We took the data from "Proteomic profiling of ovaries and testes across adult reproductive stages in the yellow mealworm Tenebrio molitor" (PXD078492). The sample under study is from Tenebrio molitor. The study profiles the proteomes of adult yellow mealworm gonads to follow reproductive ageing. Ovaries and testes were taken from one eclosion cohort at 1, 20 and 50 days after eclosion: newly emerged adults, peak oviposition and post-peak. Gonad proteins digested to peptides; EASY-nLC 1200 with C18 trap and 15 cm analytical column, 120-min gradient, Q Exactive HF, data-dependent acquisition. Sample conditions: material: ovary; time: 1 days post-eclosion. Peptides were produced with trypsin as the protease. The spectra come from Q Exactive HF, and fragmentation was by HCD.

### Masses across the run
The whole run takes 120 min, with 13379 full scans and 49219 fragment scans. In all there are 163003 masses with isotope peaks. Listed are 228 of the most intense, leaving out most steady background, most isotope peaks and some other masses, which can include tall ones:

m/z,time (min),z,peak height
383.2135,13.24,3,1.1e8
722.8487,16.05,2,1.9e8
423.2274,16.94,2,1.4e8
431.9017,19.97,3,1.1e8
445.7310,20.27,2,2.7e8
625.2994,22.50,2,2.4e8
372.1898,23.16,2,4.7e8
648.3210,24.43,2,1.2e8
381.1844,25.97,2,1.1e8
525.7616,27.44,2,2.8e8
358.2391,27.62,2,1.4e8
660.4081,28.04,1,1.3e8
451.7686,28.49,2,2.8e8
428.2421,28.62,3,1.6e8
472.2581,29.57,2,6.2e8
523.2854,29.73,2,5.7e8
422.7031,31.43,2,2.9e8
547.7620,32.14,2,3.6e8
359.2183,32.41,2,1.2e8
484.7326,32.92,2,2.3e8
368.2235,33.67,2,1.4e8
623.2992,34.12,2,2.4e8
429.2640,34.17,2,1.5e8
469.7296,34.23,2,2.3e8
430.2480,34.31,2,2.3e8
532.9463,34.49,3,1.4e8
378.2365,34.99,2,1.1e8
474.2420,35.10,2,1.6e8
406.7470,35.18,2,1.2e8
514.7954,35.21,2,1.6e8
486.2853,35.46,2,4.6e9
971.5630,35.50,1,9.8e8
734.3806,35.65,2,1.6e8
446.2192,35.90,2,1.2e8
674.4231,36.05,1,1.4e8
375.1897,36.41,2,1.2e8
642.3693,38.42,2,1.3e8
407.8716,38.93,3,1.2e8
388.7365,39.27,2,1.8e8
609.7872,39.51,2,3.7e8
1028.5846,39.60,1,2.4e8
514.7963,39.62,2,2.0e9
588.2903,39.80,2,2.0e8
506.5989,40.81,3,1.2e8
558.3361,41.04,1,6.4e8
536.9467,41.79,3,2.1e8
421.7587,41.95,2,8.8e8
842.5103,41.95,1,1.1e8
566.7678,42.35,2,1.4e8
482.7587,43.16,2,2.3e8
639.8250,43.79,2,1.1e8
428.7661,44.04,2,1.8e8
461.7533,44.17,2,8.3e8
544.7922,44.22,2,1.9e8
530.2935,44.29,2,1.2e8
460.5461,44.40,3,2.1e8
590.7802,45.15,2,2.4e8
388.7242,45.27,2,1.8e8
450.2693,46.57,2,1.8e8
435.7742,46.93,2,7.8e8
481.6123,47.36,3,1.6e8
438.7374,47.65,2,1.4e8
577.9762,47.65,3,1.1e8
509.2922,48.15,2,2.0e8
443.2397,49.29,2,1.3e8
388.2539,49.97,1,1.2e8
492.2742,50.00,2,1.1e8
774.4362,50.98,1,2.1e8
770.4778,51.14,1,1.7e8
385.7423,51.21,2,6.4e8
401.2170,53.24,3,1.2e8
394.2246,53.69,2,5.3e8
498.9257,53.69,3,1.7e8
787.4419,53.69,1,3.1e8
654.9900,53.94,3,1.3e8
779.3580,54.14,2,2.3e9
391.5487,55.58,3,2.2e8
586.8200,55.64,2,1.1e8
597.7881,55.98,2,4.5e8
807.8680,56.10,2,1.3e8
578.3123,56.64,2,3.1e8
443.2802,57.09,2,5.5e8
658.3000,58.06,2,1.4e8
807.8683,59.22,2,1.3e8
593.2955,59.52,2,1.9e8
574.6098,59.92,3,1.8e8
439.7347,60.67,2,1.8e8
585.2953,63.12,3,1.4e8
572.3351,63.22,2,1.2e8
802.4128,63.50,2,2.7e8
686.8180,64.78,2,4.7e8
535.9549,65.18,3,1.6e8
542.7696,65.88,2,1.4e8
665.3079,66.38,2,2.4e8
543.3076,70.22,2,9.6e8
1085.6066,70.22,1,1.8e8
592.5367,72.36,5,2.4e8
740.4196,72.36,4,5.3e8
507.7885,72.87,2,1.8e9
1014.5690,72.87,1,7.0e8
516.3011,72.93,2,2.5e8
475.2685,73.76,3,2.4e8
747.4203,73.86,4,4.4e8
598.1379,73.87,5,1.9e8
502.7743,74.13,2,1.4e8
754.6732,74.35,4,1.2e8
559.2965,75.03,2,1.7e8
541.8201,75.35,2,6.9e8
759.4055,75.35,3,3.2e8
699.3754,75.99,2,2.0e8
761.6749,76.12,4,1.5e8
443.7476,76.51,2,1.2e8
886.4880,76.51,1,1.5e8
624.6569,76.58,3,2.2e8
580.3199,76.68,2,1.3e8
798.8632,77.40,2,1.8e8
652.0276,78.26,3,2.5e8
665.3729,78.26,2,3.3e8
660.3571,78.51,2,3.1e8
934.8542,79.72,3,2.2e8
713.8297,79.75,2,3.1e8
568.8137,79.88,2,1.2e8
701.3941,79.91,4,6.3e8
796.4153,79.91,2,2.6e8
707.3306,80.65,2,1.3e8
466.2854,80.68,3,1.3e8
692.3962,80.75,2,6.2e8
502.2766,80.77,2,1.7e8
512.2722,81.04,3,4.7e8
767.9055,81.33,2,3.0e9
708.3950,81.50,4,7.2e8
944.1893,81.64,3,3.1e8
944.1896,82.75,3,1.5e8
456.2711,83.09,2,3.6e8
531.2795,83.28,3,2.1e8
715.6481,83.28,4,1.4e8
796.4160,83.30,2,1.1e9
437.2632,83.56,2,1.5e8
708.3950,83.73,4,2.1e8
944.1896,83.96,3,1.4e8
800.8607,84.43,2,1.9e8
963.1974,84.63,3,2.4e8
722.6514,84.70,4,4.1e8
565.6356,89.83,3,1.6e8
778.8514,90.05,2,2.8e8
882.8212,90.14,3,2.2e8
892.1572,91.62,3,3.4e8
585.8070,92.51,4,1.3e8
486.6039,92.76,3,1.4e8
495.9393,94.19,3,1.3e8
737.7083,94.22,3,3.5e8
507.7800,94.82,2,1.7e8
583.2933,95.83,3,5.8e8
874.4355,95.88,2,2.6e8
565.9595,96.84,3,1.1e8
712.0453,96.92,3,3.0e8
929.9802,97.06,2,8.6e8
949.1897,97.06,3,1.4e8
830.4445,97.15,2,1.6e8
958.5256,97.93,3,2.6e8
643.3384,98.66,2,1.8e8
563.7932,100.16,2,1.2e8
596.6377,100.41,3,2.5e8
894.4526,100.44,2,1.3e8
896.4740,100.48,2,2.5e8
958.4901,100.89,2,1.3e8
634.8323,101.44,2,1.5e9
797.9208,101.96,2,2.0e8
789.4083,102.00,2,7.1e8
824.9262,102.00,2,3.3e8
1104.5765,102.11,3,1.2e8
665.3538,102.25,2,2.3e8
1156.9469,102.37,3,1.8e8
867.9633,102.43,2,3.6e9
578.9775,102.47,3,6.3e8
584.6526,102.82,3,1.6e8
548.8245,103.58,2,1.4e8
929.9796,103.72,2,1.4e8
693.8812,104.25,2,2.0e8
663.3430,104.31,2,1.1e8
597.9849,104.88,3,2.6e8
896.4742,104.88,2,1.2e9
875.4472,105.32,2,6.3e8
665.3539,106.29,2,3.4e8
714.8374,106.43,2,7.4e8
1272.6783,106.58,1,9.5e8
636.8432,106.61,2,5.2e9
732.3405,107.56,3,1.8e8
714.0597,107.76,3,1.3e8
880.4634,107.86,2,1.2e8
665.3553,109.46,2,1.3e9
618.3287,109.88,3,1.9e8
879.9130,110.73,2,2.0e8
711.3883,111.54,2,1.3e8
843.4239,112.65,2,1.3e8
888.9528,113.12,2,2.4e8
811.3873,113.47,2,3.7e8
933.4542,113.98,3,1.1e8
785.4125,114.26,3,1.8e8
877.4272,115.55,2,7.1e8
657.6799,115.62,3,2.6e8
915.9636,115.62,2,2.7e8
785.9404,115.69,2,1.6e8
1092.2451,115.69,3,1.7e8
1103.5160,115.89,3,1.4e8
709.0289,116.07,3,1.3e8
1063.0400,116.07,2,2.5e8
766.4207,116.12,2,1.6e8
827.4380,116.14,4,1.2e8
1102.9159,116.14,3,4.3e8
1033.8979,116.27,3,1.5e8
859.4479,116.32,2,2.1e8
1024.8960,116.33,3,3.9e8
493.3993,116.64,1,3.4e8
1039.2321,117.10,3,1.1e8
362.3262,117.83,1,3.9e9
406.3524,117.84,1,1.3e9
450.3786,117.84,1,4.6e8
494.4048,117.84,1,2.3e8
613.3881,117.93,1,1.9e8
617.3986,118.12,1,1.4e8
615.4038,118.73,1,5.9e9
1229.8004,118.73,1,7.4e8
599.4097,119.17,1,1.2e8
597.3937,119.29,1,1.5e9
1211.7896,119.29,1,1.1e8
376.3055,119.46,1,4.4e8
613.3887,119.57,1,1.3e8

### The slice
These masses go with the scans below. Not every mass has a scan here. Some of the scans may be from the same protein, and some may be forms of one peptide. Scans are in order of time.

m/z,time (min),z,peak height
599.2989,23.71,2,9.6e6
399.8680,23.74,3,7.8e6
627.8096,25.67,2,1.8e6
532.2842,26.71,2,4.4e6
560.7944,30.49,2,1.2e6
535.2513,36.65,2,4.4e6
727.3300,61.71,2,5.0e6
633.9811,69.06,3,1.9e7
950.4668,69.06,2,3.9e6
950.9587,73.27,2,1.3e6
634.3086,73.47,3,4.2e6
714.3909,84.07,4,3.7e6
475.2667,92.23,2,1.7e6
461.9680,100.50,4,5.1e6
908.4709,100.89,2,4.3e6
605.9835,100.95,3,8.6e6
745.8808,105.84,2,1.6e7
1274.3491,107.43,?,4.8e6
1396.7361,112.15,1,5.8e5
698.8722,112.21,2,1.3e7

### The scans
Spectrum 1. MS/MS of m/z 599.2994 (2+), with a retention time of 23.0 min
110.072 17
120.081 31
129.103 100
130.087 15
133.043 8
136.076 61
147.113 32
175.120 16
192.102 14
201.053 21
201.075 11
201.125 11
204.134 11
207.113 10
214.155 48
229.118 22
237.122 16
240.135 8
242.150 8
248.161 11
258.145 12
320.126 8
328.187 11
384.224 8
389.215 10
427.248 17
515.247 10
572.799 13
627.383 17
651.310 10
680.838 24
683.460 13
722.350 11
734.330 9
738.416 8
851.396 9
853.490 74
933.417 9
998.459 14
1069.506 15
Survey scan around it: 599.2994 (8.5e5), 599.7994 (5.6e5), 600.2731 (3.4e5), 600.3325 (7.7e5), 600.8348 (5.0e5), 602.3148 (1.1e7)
Top candidate: KAFEAFDNQK (near certain)
From: EF-hand domain-containing protein (GEV33_011370, A0A8J6L9X2)
Peak annotations:
147.11  y1
389.22  y3
651.31  y5
722.35  y6
851.40  y7
998.46  y8
1069.51  y9
129.10  y1-H2O
130.09  y1-NH3
258.15  y2-NH3
120.08  imm. F

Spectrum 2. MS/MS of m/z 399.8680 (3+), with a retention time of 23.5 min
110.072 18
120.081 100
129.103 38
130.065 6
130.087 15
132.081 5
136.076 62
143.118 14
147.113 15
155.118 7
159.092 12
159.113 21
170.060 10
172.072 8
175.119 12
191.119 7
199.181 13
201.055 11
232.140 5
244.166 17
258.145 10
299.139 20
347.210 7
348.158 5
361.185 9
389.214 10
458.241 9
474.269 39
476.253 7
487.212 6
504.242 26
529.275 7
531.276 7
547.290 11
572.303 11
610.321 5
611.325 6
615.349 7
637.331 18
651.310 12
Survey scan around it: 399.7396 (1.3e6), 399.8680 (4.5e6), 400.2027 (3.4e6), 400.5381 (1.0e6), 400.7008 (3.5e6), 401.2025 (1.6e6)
The same neutral mass as scan 1, in a different charge state and at about the same time. Shared peaks include scan 1's y1, y3 and y5.
Top candidate: KAFEAFDNQK (near certain)
From: EF-hand domain-containing protein (GEV33_011370, A0A8J6L9X2)
Peak annotations:
147.11  y1
389.21  y3
504.24  y4
651.31  y5
347.21  b3
476.25  b4
547.29  b5
129.10  y1-H2O
130.09  y1-NH3
258.15  y2-NH3
487.21  y4-NH3
458.24  b4-H2O
529.28  b5-H2O
348.16  internal AFE
120.08  imm. F

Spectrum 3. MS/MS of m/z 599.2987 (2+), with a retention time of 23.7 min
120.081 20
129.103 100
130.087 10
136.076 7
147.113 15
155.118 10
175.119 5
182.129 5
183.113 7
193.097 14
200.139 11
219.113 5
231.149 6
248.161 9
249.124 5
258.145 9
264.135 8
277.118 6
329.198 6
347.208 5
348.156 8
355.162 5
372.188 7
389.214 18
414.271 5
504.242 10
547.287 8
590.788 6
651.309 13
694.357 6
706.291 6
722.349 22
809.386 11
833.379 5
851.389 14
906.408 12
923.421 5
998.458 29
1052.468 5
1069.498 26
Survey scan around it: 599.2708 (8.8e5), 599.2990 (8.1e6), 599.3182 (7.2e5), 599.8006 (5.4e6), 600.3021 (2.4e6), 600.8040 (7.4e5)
Same neutral mass as scan 2, at another charge and at about the same time. Recurring here: scan 2's b3, b5, y1, y3, y4 and y5.
Top candidate: KAFEAFDNQK (near certain)
From: EF-hand domain-containing protein (GEV33_011370, A0A8J6L9X2)
Peak annotations:
147.11  y1
389.21  y3
504.24  y4
651.31  y5
722.35  y6
851.39  y7
998.46  y8
1069.50  y9
200.14  b2
347.21  b3
547.29  b5
694.36  b6
809.39  b7
923.42  b8
129.10  y1-H2O
130.09  y1-NH3
258.15  y2-NH3
372.19  y3-NH3
833.38  y7-H2O
1052.47  y9-NH3
182.13  b2-H2O
183.11  b2-NH3
329.20  b3-H2O
906.41  b8-NH3
590.79  precursor-NH3(2+)
219.11  internal AF
249.12  internal FE-CO
277.12  internal FE
348.16  internal AFE
120.08  imm. F

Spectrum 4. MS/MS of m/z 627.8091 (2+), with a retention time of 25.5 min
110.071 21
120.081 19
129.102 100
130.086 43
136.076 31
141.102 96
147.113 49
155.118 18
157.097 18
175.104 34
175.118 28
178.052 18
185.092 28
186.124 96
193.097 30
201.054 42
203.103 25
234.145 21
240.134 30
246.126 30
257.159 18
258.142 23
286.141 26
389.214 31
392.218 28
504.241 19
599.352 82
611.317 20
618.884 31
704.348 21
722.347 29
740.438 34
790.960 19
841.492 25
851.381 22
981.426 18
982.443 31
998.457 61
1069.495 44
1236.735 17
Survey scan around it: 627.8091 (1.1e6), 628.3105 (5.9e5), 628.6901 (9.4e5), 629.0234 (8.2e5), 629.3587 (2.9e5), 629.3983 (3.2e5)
Against scan 1, the neutral mass is about 57.02 Da heavier. Recurring here: scan 1's y1, y3, y6, y7, y8 and y9.
Top candidate: (+57.02)-KAFEAFDNQK (likely); or K(+57.02)AFEAFDNQK (long shot)
The doubt is over which residue is modified.
From: EF-hand domain-containing protein (GEV33_011370, A0A8J6L9X2)
Peak annotations for the first candidate:
147.11  y1
389.21  y3
504.24  y4
722.35  y6
851.38  y7
998.46  y8
1069.50  y9
186.12  b1
257.16  b2
129.10  y1-H2O
130.09  y1-NH3
258.14  y2-NH3
981.43  y8-NH3
240.13  b2-NH3
120.08  imm. F

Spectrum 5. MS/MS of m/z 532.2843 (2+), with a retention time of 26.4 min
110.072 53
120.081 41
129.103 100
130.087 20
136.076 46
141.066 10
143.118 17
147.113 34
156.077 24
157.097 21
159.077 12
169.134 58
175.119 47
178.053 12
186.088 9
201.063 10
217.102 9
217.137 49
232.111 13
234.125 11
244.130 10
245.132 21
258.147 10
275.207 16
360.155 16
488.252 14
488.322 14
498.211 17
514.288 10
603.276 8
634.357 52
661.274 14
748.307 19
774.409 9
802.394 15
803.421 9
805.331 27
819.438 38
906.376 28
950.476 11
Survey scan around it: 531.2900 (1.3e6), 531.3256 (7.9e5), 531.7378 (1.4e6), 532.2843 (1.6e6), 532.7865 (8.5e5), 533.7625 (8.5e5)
Top candidate: LMGQPFDKK (near certain)
From: EF-hand domain-containing protein (GEV33_011370, A0A8J6L9X2)
Peak annotations:
147.11  y1
275.21  y2
634.36  y5
819.44  y7
950.48  y8
245.13  b2
129.10  y1-H2O
130.09  y1-NH3
217.14  a2
360.16  internal PFD
488.25  internal PFDK
120.08  imm. F
Probable second peptide in the scan: GVTGSYYC(+57.02)R/2 at m/z 531.74, with b2 157.10, y1 175.12, b3 258.15, y3 498.21, y4 661.27, y5 748.31, y6 805.33, y7 906.38

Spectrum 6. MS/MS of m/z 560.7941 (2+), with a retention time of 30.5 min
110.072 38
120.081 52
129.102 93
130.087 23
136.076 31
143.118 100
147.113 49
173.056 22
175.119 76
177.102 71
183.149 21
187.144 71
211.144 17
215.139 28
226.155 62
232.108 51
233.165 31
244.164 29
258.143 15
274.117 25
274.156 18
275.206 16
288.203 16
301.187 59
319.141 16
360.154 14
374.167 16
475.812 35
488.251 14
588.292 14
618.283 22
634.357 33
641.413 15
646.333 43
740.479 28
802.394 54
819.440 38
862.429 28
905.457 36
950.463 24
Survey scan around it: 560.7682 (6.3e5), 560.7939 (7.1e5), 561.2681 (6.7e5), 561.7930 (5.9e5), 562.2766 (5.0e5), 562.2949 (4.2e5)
Against scan 5, this peptide measures about 57.02 Da heavier. The peaks in common include scan 5's y1, y2, y5, y7 and y8.
Top candidate: (+57.02)-LMGQPFDKK (very likely)
From: EF-hand domain-containing protein (GEV33_011370, A0A8J6L9X2)
Peak annotations:
147.11  y1
275.21  y2
634.36  y5
819.44  y7
950.46  y8
129.10  y1-H2O
130.09  y1-NH3
802.39  y7-NH3
143.12  a1
274.16  a2
360.15  internal PFD
488.25  internal PFDK
120.08  imm. F

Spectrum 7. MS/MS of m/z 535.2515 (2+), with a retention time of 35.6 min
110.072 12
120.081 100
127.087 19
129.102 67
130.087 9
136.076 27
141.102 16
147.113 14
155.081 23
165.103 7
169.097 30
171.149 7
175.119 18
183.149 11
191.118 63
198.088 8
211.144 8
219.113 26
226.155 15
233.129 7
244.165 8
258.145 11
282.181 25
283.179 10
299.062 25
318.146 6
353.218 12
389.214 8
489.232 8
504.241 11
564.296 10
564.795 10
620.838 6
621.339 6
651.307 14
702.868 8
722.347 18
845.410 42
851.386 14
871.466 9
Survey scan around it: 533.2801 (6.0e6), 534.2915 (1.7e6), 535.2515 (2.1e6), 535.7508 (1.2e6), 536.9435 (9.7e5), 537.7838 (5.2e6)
Relative to scan 2, this peptide measures about 128.09 Da lighter. Recurring here: scan 2's y1, y3, y4 and y5. Shifted by that mass: scan 2's b3 to 219.11 (b2 here).
Top candidate: AFEAFDNQK (near certain)
From: EF-hand domain-containing protein (GEV33_011370, A0A8J6L9X2)
Peak annotations:
147.11  y1
389.21  y3
504.24  y4
651.31  y5
722.35  y6
851.39  y7
219.11  b2
129.10  y1-H2O
130.09  y1-NH3
258.15  y2-NH3
191.12  a2
120.08  imm. F

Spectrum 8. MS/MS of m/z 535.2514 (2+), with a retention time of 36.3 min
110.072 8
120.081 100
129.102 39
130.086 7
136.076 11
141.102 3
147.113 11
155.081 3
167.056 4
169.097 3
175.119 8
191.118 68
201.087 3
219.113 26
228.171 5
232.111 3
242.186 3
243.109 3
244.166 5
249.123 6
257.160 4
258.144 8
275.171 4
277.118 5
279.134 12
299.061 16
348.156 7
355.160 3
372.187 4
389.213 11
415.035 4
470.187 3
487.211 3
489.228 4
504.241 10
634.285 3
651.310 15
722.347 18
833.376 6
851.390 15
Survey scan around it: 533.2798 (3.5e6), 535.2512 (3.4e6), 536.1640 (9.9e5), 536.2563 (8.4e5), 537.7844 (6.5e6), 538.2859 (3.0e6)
The same precursor as scan 7. The peaks in common include scan 7's b2, y1, y3, y4, y5, y6 and y7.
Top candidate: AFEAFDNQK (near certain)
From: EF-hand domain-containing protein (GEV33_011370, A0A8J6L9X2)
Peak annotations:
147.11  y1
275.17  y2
389.21  y3
504.24  y4
651.31  y5
722.35  y6
851.39  y7
219.11  b2
348.16  b3
129.10  y1-H2O
130.09  y1-NH3
257.16  y2-H2O
258.14  y2-NH3
372.19  y3-NH3
487.21  y4-NH3
634.29  y5-NH3
833.38  y7-H2O
191.12  a2
201.09  internal EA
243.11  internal NQ
249.12  internal FE-CO
277.12  internal FE
120.08  imm. F

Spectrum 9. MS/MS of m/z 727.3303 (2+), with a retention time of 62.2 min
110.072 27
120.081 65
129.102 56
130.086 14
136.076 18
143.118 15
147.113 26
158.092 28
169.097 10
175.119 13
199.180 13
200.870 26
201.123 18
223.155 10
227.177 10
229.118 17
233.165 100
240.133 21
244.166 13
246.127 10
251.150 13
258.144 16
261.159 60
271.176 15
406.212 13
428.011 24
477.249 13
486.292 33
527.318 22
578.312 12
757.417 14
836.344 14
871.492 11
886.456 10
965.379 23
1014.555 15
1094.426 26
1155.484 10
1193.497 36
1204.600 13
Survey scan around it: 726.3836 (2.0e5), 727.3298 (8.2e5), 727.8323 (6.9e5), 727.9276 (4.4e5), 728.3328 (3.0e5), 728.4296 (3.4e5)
Top candidate: FIVEEDDEAMQK (near certain)
From: EF-hand domain-containing protein (GEV33_011370, A0A8J6L9X2)
Peak annotations:
147.11  y1
406.21  y3
477.25  y4
836.34  y7
965.38  y8
1094.43  y9
1193.50  y10
261.16  b2
129.10  y1-H2O
130.09  y1-NH3
258.14  y2-NH3
233.17  a2
201.12  internal VE-CO
229.12  internal VE
120.08  imm. F

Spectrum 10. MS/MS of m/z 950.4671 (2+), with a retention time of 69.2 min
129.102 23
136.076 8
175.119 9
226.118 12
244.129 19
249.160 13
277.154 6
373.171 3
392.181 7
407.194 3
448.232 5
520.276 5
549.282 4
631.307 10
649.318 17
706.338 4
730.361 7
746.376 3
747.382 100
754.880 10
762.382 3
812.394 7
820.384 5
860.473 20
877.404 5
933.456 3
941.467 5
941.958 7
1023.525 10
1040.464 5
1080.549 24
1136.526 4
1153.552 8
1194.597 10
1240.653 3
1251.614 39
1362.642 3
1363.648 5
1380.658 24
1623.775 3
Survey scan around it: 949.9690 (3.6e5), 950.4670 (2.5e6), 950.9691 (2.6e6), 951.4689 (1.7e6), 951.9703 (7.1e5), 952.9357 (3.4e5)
Top candidate: LYDKEGNGYIPTTC(+57.02)LR (near certain)
From: EF-hand domain-containing protein (GEV33_011370, A0A8J6L9X2)
Peak annotations:
175.12  y1
448.23  y3
549.28  y4
747.38  y6
860.47  y7
1023.53  y8
1080.55  y9
1194.60  y10
1251.61  y11
1380.66  y12
754.88  y13(2+)
1623.78  y14
812.39  y14(2+)
277.15  b2
392.18  b3
520.28  b4
649.32  b5
706.34  b6
820.38  b7
877.40  b8
1040.46  b9
1153.55  b10
730.36  y6-NH3
1362.64  y12-H2O
631.31  b5-H2O
1136.53  b10-NH3
249.16  a2
941.47  precursor-H2O(2+)
941.96  precursor-NH3(2+)
244.13  internal DK
373.17  internal DKE
407.19  internal YDK
136.08  imm. Y
1363.65  y12-H2O M+1

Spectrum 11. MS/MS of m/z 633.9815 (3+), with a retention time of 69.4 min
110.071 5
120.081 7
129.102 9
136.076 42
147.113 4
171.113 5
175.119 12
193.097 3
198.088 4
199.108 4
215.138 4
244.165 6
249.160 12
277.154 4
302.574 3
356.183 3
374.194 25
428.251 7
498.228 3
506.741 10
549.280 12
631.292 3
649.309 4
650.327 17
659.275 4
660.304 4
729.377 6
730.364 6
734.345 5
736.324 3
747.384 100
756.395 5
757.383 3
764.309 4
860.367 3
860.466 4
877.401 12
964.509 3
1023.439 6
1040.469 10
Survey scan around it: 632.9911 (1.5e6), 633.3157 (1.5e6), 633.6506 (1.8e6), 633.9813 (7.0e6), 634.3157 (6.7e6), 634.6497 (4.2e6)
Same neutral mass as scan 10, at another charge and at about the same time. The peaks in common include scan 10's b2, b5, b8, b9, y1, y4, y6 and y7.
Top candidate: LYDKEGNGYIPTTC(+57.02)LR (near certain)
From: EF-hand domain-containing protein (GEV33_011370, A0A8J6L9X2)
Peak annotations:
175.12  y1
549.28  y4
650.33  y5
747.38  y6
374.19  y6(2+)
860.47  y7
277.15  b2
649.31  b5
877.40  b8
1040.47  b9
729.38  y6-H2O
730.36  y6-NH3
860.37  b8-NH3
1023.44  b9-NH3
249.16  a2
171.11  internal PT-CO
199.11  internal PT
136.08  imm. Y

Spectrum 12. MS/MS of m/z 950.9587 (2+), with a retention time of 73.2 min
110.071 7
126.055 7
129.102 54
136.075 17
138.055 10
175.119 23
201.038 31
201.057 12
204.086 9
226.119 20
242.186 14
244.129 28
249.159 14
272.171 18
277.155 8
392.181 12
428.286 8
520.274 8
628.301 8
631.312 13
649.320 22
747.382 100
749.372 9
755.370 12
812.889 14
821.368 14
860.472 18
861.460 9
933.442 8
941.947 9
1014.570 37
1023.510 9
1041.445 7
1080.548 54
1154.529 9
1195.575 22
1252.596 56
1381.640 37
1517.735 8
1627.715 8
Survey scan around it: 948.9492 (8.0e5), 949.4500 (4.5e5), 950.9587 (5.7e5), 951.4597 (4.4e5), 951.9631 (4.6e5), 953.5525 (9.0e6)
Relative to scan 11, this peptide measures about 0.98 Da heavier. The peaks in common include that scan's b2, b5, y1, y6 and y7. Shifted by that mass: scan 11's b9 to 1041.45.
Top candidate: LYDKEGN(+0.98)GYIPTTC(+57.02)LR (near certain)
From: EF-hand domain-containing protein (GEV33_011370, A0A8J6L9X2)
Peak annotations:
175.12  y1
747.38  y6
860.47  y7
1080.55  y9
1195.58  y10
1252.60  y11
1381.64  y12
755.37  y13(2+)
812.89  y14(2+)
277.16  b2
392.18  b3
520.27  b4
649.32  b5
821.37  b7
1041.45  b9
1154.53  b10
631.31  b5-H2O
249.16  a2
941.95  precursor-H2O(2+)
244.13  internal DK
136.08  imm. Y

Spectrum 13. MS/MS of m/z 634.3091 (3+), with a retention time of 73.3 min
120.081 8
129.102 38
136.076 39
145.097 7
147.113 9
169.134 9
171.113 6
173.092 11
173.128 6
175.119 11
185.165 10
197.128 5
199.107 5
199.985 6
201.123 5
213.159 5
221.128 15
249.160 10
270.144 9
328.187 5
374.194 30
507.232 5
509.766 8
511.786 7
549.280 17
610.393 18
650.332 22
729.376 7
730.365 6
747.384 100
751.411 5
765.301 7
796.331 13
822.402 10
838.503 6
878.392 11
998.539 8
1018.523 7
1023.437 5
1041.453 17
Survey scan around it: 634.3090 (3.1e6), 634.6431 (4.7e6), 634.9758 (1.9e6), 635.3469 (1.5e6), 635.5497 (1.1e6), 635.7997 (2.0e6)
Same neutral mass as scan 12, at another charge and at about the same time. Recurring here: scan 12's b9, y1 and y6.
Top candidate: LYDKEGN(+0.98)GYIPTTC(+57.02)LR (likely)
From: EF-hand domain-containing protein (GEV33_011370, A0A8J6L9X2), if the peptide is right
Peak annotations:
175.12  y1
549.28  y4
650.33  y5
747.38  y6
374.19  y6(2+)
878.39  b8
1041.45  b9
729.38  y6-H2O
730.37  y6-NH3
1023.44  b9-H2O
249.16  a2
171.11  internal PT-CO
199.11  internal PT
136.08  imm. Y

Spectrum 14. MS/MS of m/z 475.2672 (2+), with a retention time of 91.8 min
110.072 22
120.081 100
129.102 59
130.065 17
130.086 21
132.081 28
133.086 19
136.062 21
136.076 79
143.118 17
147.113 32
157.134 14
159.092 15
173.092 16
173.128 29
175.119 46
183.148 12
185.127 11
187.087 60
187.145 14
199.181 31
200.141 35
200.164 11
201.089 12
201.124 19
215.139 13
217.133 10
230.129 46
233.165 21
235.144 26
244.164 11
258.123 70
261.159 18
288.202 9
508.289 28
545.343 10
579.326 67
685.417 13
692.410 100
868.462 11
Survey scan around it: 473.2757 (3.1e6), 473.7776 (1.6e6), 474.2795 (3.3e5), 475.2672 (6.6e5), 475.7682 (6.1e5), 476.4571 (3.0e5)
Top candidate: AWLAFSVR (near certain)
From: Hcy-binding domain-containing protein (GEV33_005349, A0A8J6HN40)
Peak annotations:
175.12  y1
508.29  y4
579.33  y5
692.41  y6
258.12  b2
230.13  a2
120.08  imm. F
159.09  imm. W

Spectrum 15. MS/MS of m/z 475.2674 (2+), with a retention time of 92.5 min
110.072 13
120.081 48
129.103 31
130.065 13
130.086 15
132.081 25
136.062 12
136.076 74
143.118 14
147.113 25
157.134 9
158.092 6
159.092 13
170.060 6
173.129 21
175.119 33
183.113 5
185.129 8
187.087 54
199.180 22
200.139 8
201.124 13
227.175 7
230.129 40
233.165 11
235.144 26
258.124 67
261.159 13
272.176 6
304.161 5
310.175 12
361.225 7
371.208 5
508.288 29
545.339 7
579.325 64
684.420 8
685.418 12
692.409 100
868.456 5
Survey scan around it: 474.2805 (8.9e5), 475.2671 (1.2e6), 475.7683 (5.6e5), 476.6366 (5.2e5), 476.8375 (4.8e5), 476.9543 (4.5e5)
The same precursor as scan 14. The peaks in common include scan 14's b2, y1, y4, y5 and y6.
Top candidate: AWLAFSVR (near certain)
From: Hcy-binding domain-containing protein (GEV33_005349, A0A8J6HN40)
Peak annotations:
175.12  y1
508.29  y4
579.33  y5
692.41  y6
258.12  b2
371.21  b3
158.09  y1-NH3
230.13  a2
157.13  internal LA-CO
185.13  internal LA
120.08  imm. F
159.09  imm. W

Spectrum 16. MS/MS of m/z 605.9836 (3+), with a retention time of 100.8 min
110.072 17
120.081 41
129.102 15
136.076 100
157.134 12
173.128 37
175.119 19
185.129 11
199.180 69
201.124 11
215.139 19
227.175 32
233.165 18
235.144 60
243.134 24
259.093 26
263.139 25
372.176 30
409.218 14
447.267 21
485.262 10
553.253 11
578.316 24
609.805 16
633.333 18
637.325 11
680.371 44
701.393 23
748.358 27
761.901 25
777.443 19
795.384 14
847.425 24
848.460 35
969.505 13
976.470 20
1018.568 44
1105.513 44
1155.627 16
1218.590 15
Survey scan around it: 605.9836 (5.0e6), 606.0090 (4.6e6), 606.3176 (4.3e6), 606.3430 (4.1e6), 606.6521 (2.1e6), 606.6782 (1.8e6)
Top candidate: ILEELIEEVDADKSGR (near certain)
From: EF-hand domain-containing protein (GEV33_011370, A0A8J6L9X2)
Peak annotations:
175.12  y1
447.27  y4
633.33  y6
748.36  y7
847.43  y8
976.47  y9
1105.51  y10
553.25  y10(2+)
1218.59  y11
609.81  y11(2+)
795.38  y14(2+)
227.18  b2
485.26  b4
969.51  b8
199.18  a2
372.18  internal LEE
Probable second peptide in the scan: VYAILTHGIFSGPAITR/3 at m/z 606.01, with b2 263.14, y7 701.39, y8 848.46, y10 1018.57, y11 1155.63

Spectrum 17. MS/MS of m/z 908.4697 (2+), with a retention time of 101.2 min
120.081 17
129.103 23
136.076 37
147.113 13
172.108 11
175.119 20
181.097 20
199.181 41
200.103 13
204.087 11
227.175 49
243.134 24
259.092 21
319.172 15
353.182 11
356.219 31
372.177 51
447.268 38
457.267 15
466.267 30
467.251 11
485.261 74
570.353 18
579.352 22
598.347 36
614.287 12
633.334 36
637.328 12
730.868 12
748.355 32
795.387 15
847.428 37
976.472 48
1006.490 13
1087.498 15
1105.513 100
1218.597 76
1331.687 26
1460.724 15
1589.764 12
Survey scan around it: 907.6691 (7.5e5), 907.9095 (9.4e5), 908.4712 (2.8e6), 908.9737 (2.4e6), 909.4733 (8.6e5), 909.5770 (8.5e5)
Same neutral mass as scan 16, in a different charge state and at about the same time. The peaks in common include that scan's y4, y6, y7, y8, y9, y10, y11 and y14(2+).
Top candidate: ILEELIEEVDADKSGR (near certain)
From: EF-hand domain-containing protein (GEV33_011370, A0A8J6L9X2)
Peak annotations:
175.12  y1
319.17  y3
447.27  y4
633.33  y6
748.36  y7
847.43  y8
976.47  y9
1105.51  y10
1218.60  y11
1331.69  y12
1460.72  y13
730.87  y13(2+)
1589.76  y14
795.39  y14(2+)
227.18  b2
356.22  b3
485.26  b4
598.35  b5
1087.50  y10-H2O
467.25  b4-H2O
199.18  a2
457.27  a4
570.35  a5
243.13  internal LE
259.09  internal EE
372.18  internal LEE

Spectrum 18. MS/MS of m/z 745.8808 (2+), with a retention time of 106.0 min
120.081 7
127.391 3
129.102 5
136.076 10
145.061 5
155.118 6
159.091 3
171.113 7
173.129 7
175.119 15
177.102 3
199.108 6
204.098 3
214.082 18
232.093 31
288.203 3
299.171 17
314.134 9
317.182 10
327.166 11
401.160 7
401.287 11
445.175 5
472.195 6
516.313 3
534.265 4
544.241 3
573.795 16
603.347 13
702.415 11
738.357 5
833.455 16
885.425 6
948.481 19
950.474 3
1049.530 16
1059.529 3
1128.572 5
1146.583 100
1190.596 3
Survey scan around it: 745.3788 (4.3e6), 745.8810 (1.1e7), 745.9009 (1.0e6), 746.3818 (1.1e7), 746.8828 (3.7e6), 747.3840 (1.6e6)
Top candidate: SGSIPTDMVSDILR (near certain)
From: EF-hand domain-containing protein (GEV33_011370, A0A8J6L9X2)
Peak annotations:
175.12  y1
288.20  y2
401.29  y3
516.31  y4
603.35  y5
702.42  y6
833.46  y7
948.48  y8
1049.53  y9
1146.58  y10
573.80  y10(2+)
145.06  b2
232.09  b3
1128.57  y10-H2O
214.08  b3-H2O
327.17  b4-H2O
204.10  a3
171.11  internal PT-CO
199.11  internal PT
314.13  internal PTD
445.18  internal PTDM
544.24  internal PTDMV

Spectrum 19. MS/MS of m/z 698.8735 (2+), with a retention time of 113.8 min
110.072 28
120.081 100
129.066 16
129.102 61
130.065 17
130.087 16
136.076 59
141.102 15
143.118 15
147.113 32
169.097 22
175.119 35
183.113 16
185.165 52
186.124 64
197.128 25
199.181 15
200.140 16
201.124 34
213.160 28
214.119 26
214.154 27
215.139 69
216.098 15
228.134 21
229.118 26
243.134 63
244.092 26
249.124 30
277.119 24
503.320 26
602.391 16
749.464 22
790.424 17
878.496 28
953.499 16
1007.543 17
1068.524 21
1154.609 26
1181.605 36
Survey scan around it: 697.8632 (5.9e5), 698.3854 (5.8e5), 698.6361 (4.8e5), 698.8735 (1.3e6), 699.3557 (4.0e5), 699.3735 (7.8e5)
Top candidate: LEFEEFVTLAAK (near certain)
From: EF-hand domain-containing protein (GEV33_011370, A0A8J6L9X2)
Peak annotations:
147.11  y1
503.32  y5
602.39  y6
749.46  y7
878.50  y8
1007.54  y9
1154.61  y10
243.13  b2
129.10  y1-H2O
130.09  y1-NH3
200.14  y2-H2O
201.12  y2-NH3
215.14  a2
120.08  imm. F

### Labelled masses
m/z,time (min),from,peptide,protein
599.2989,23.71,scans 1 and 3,KAFEAFDNQK,EF-hand domain-containing protein (A0A8J6L9X2)
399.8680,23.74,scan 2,KAFEAFDNQK,EF-hand domain-containing protein (A0A8J6L9X2)
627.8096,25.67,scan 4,(+57.02)-KAFEAFDNQK (site uncertain),EF-hand domain-containing protein (A0A8J6L9X2)
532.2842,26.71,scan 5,LMGQPFDKK,EF-hand domain-containing protein (A0A8J6L9X2)
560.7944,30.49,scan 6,(+57.02)-LMGQPFDKK,EF-hand domain-containing protein (A0A8J6L9X2)
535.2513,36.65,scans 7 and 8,AFEAFDNQK,EF-hand domain-containing protein (A0A8J6L9X2)
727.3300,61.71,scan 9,FIVEEDDEAMQK,EF-hand domain-containing protein (A0A8J6L9X2)
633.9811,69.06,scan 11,LYDKEGNGYIPTTC(+57.02)LR,EF-hand domain-containing protein (A0A8J6L9X2)
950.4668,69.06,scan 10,LYDKEGNGYIPTTC(+57.02)LR,EF-hand domain-containing protein (A0A8J6L9X2)
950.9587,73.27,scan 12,LYDKEGN(+0.98)GYIPTTC(+57.02)LR,EF-hand domain-containing protein (A0A8J6L9X2)
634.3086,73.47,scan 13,LYDKEGN(+0.98)GYIPTTC(+57.02)LR (uncertain),"EF-hand domain-containing protein (A0A8J6L9X2), if the peptide is right"
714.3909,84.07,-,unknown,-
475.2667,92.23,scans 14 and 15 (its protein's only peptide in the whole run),AWLAFSVR,Hcy-binding domain-containing protein (A0A8J6HN40) (rests on one peptide)
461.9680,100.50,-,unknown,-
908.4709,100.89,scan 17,ILEELIEEVDADKSGR,EF-hand domain-containing protein (A0A8J6L9X2)
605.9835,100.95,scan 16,ILEELIEEVDADKSGR,EF-hand domain-containing protein (A0A8J6L9X2)
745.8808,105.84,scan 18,SGSIPTDMVSDILR,EF-hand domain-containing protein (A0A8J6L9X2)
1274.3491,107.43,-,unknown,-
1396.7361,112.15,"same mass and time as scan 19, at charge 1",LEFEEFVTLAAK,EF-hand domain-containing protein (A0A8J6L9X2)
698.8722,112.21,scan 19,LEFEEFVTLAAK,EF-hand domain-containing protein (A0A8J6L9X2)

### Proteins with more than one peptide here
- Scans 1, 2, 3, 4, 5, 6, 7, 8, 9, 10, 11, 12, 16, 17, 18 and 19: 8 peptides of EF-hand domain-containing protein (GEV33_011370, A0A8J6L9X2). These scans cover residues 95-167 and 175-190 of its 233 residues. Scan 13 may belong here too.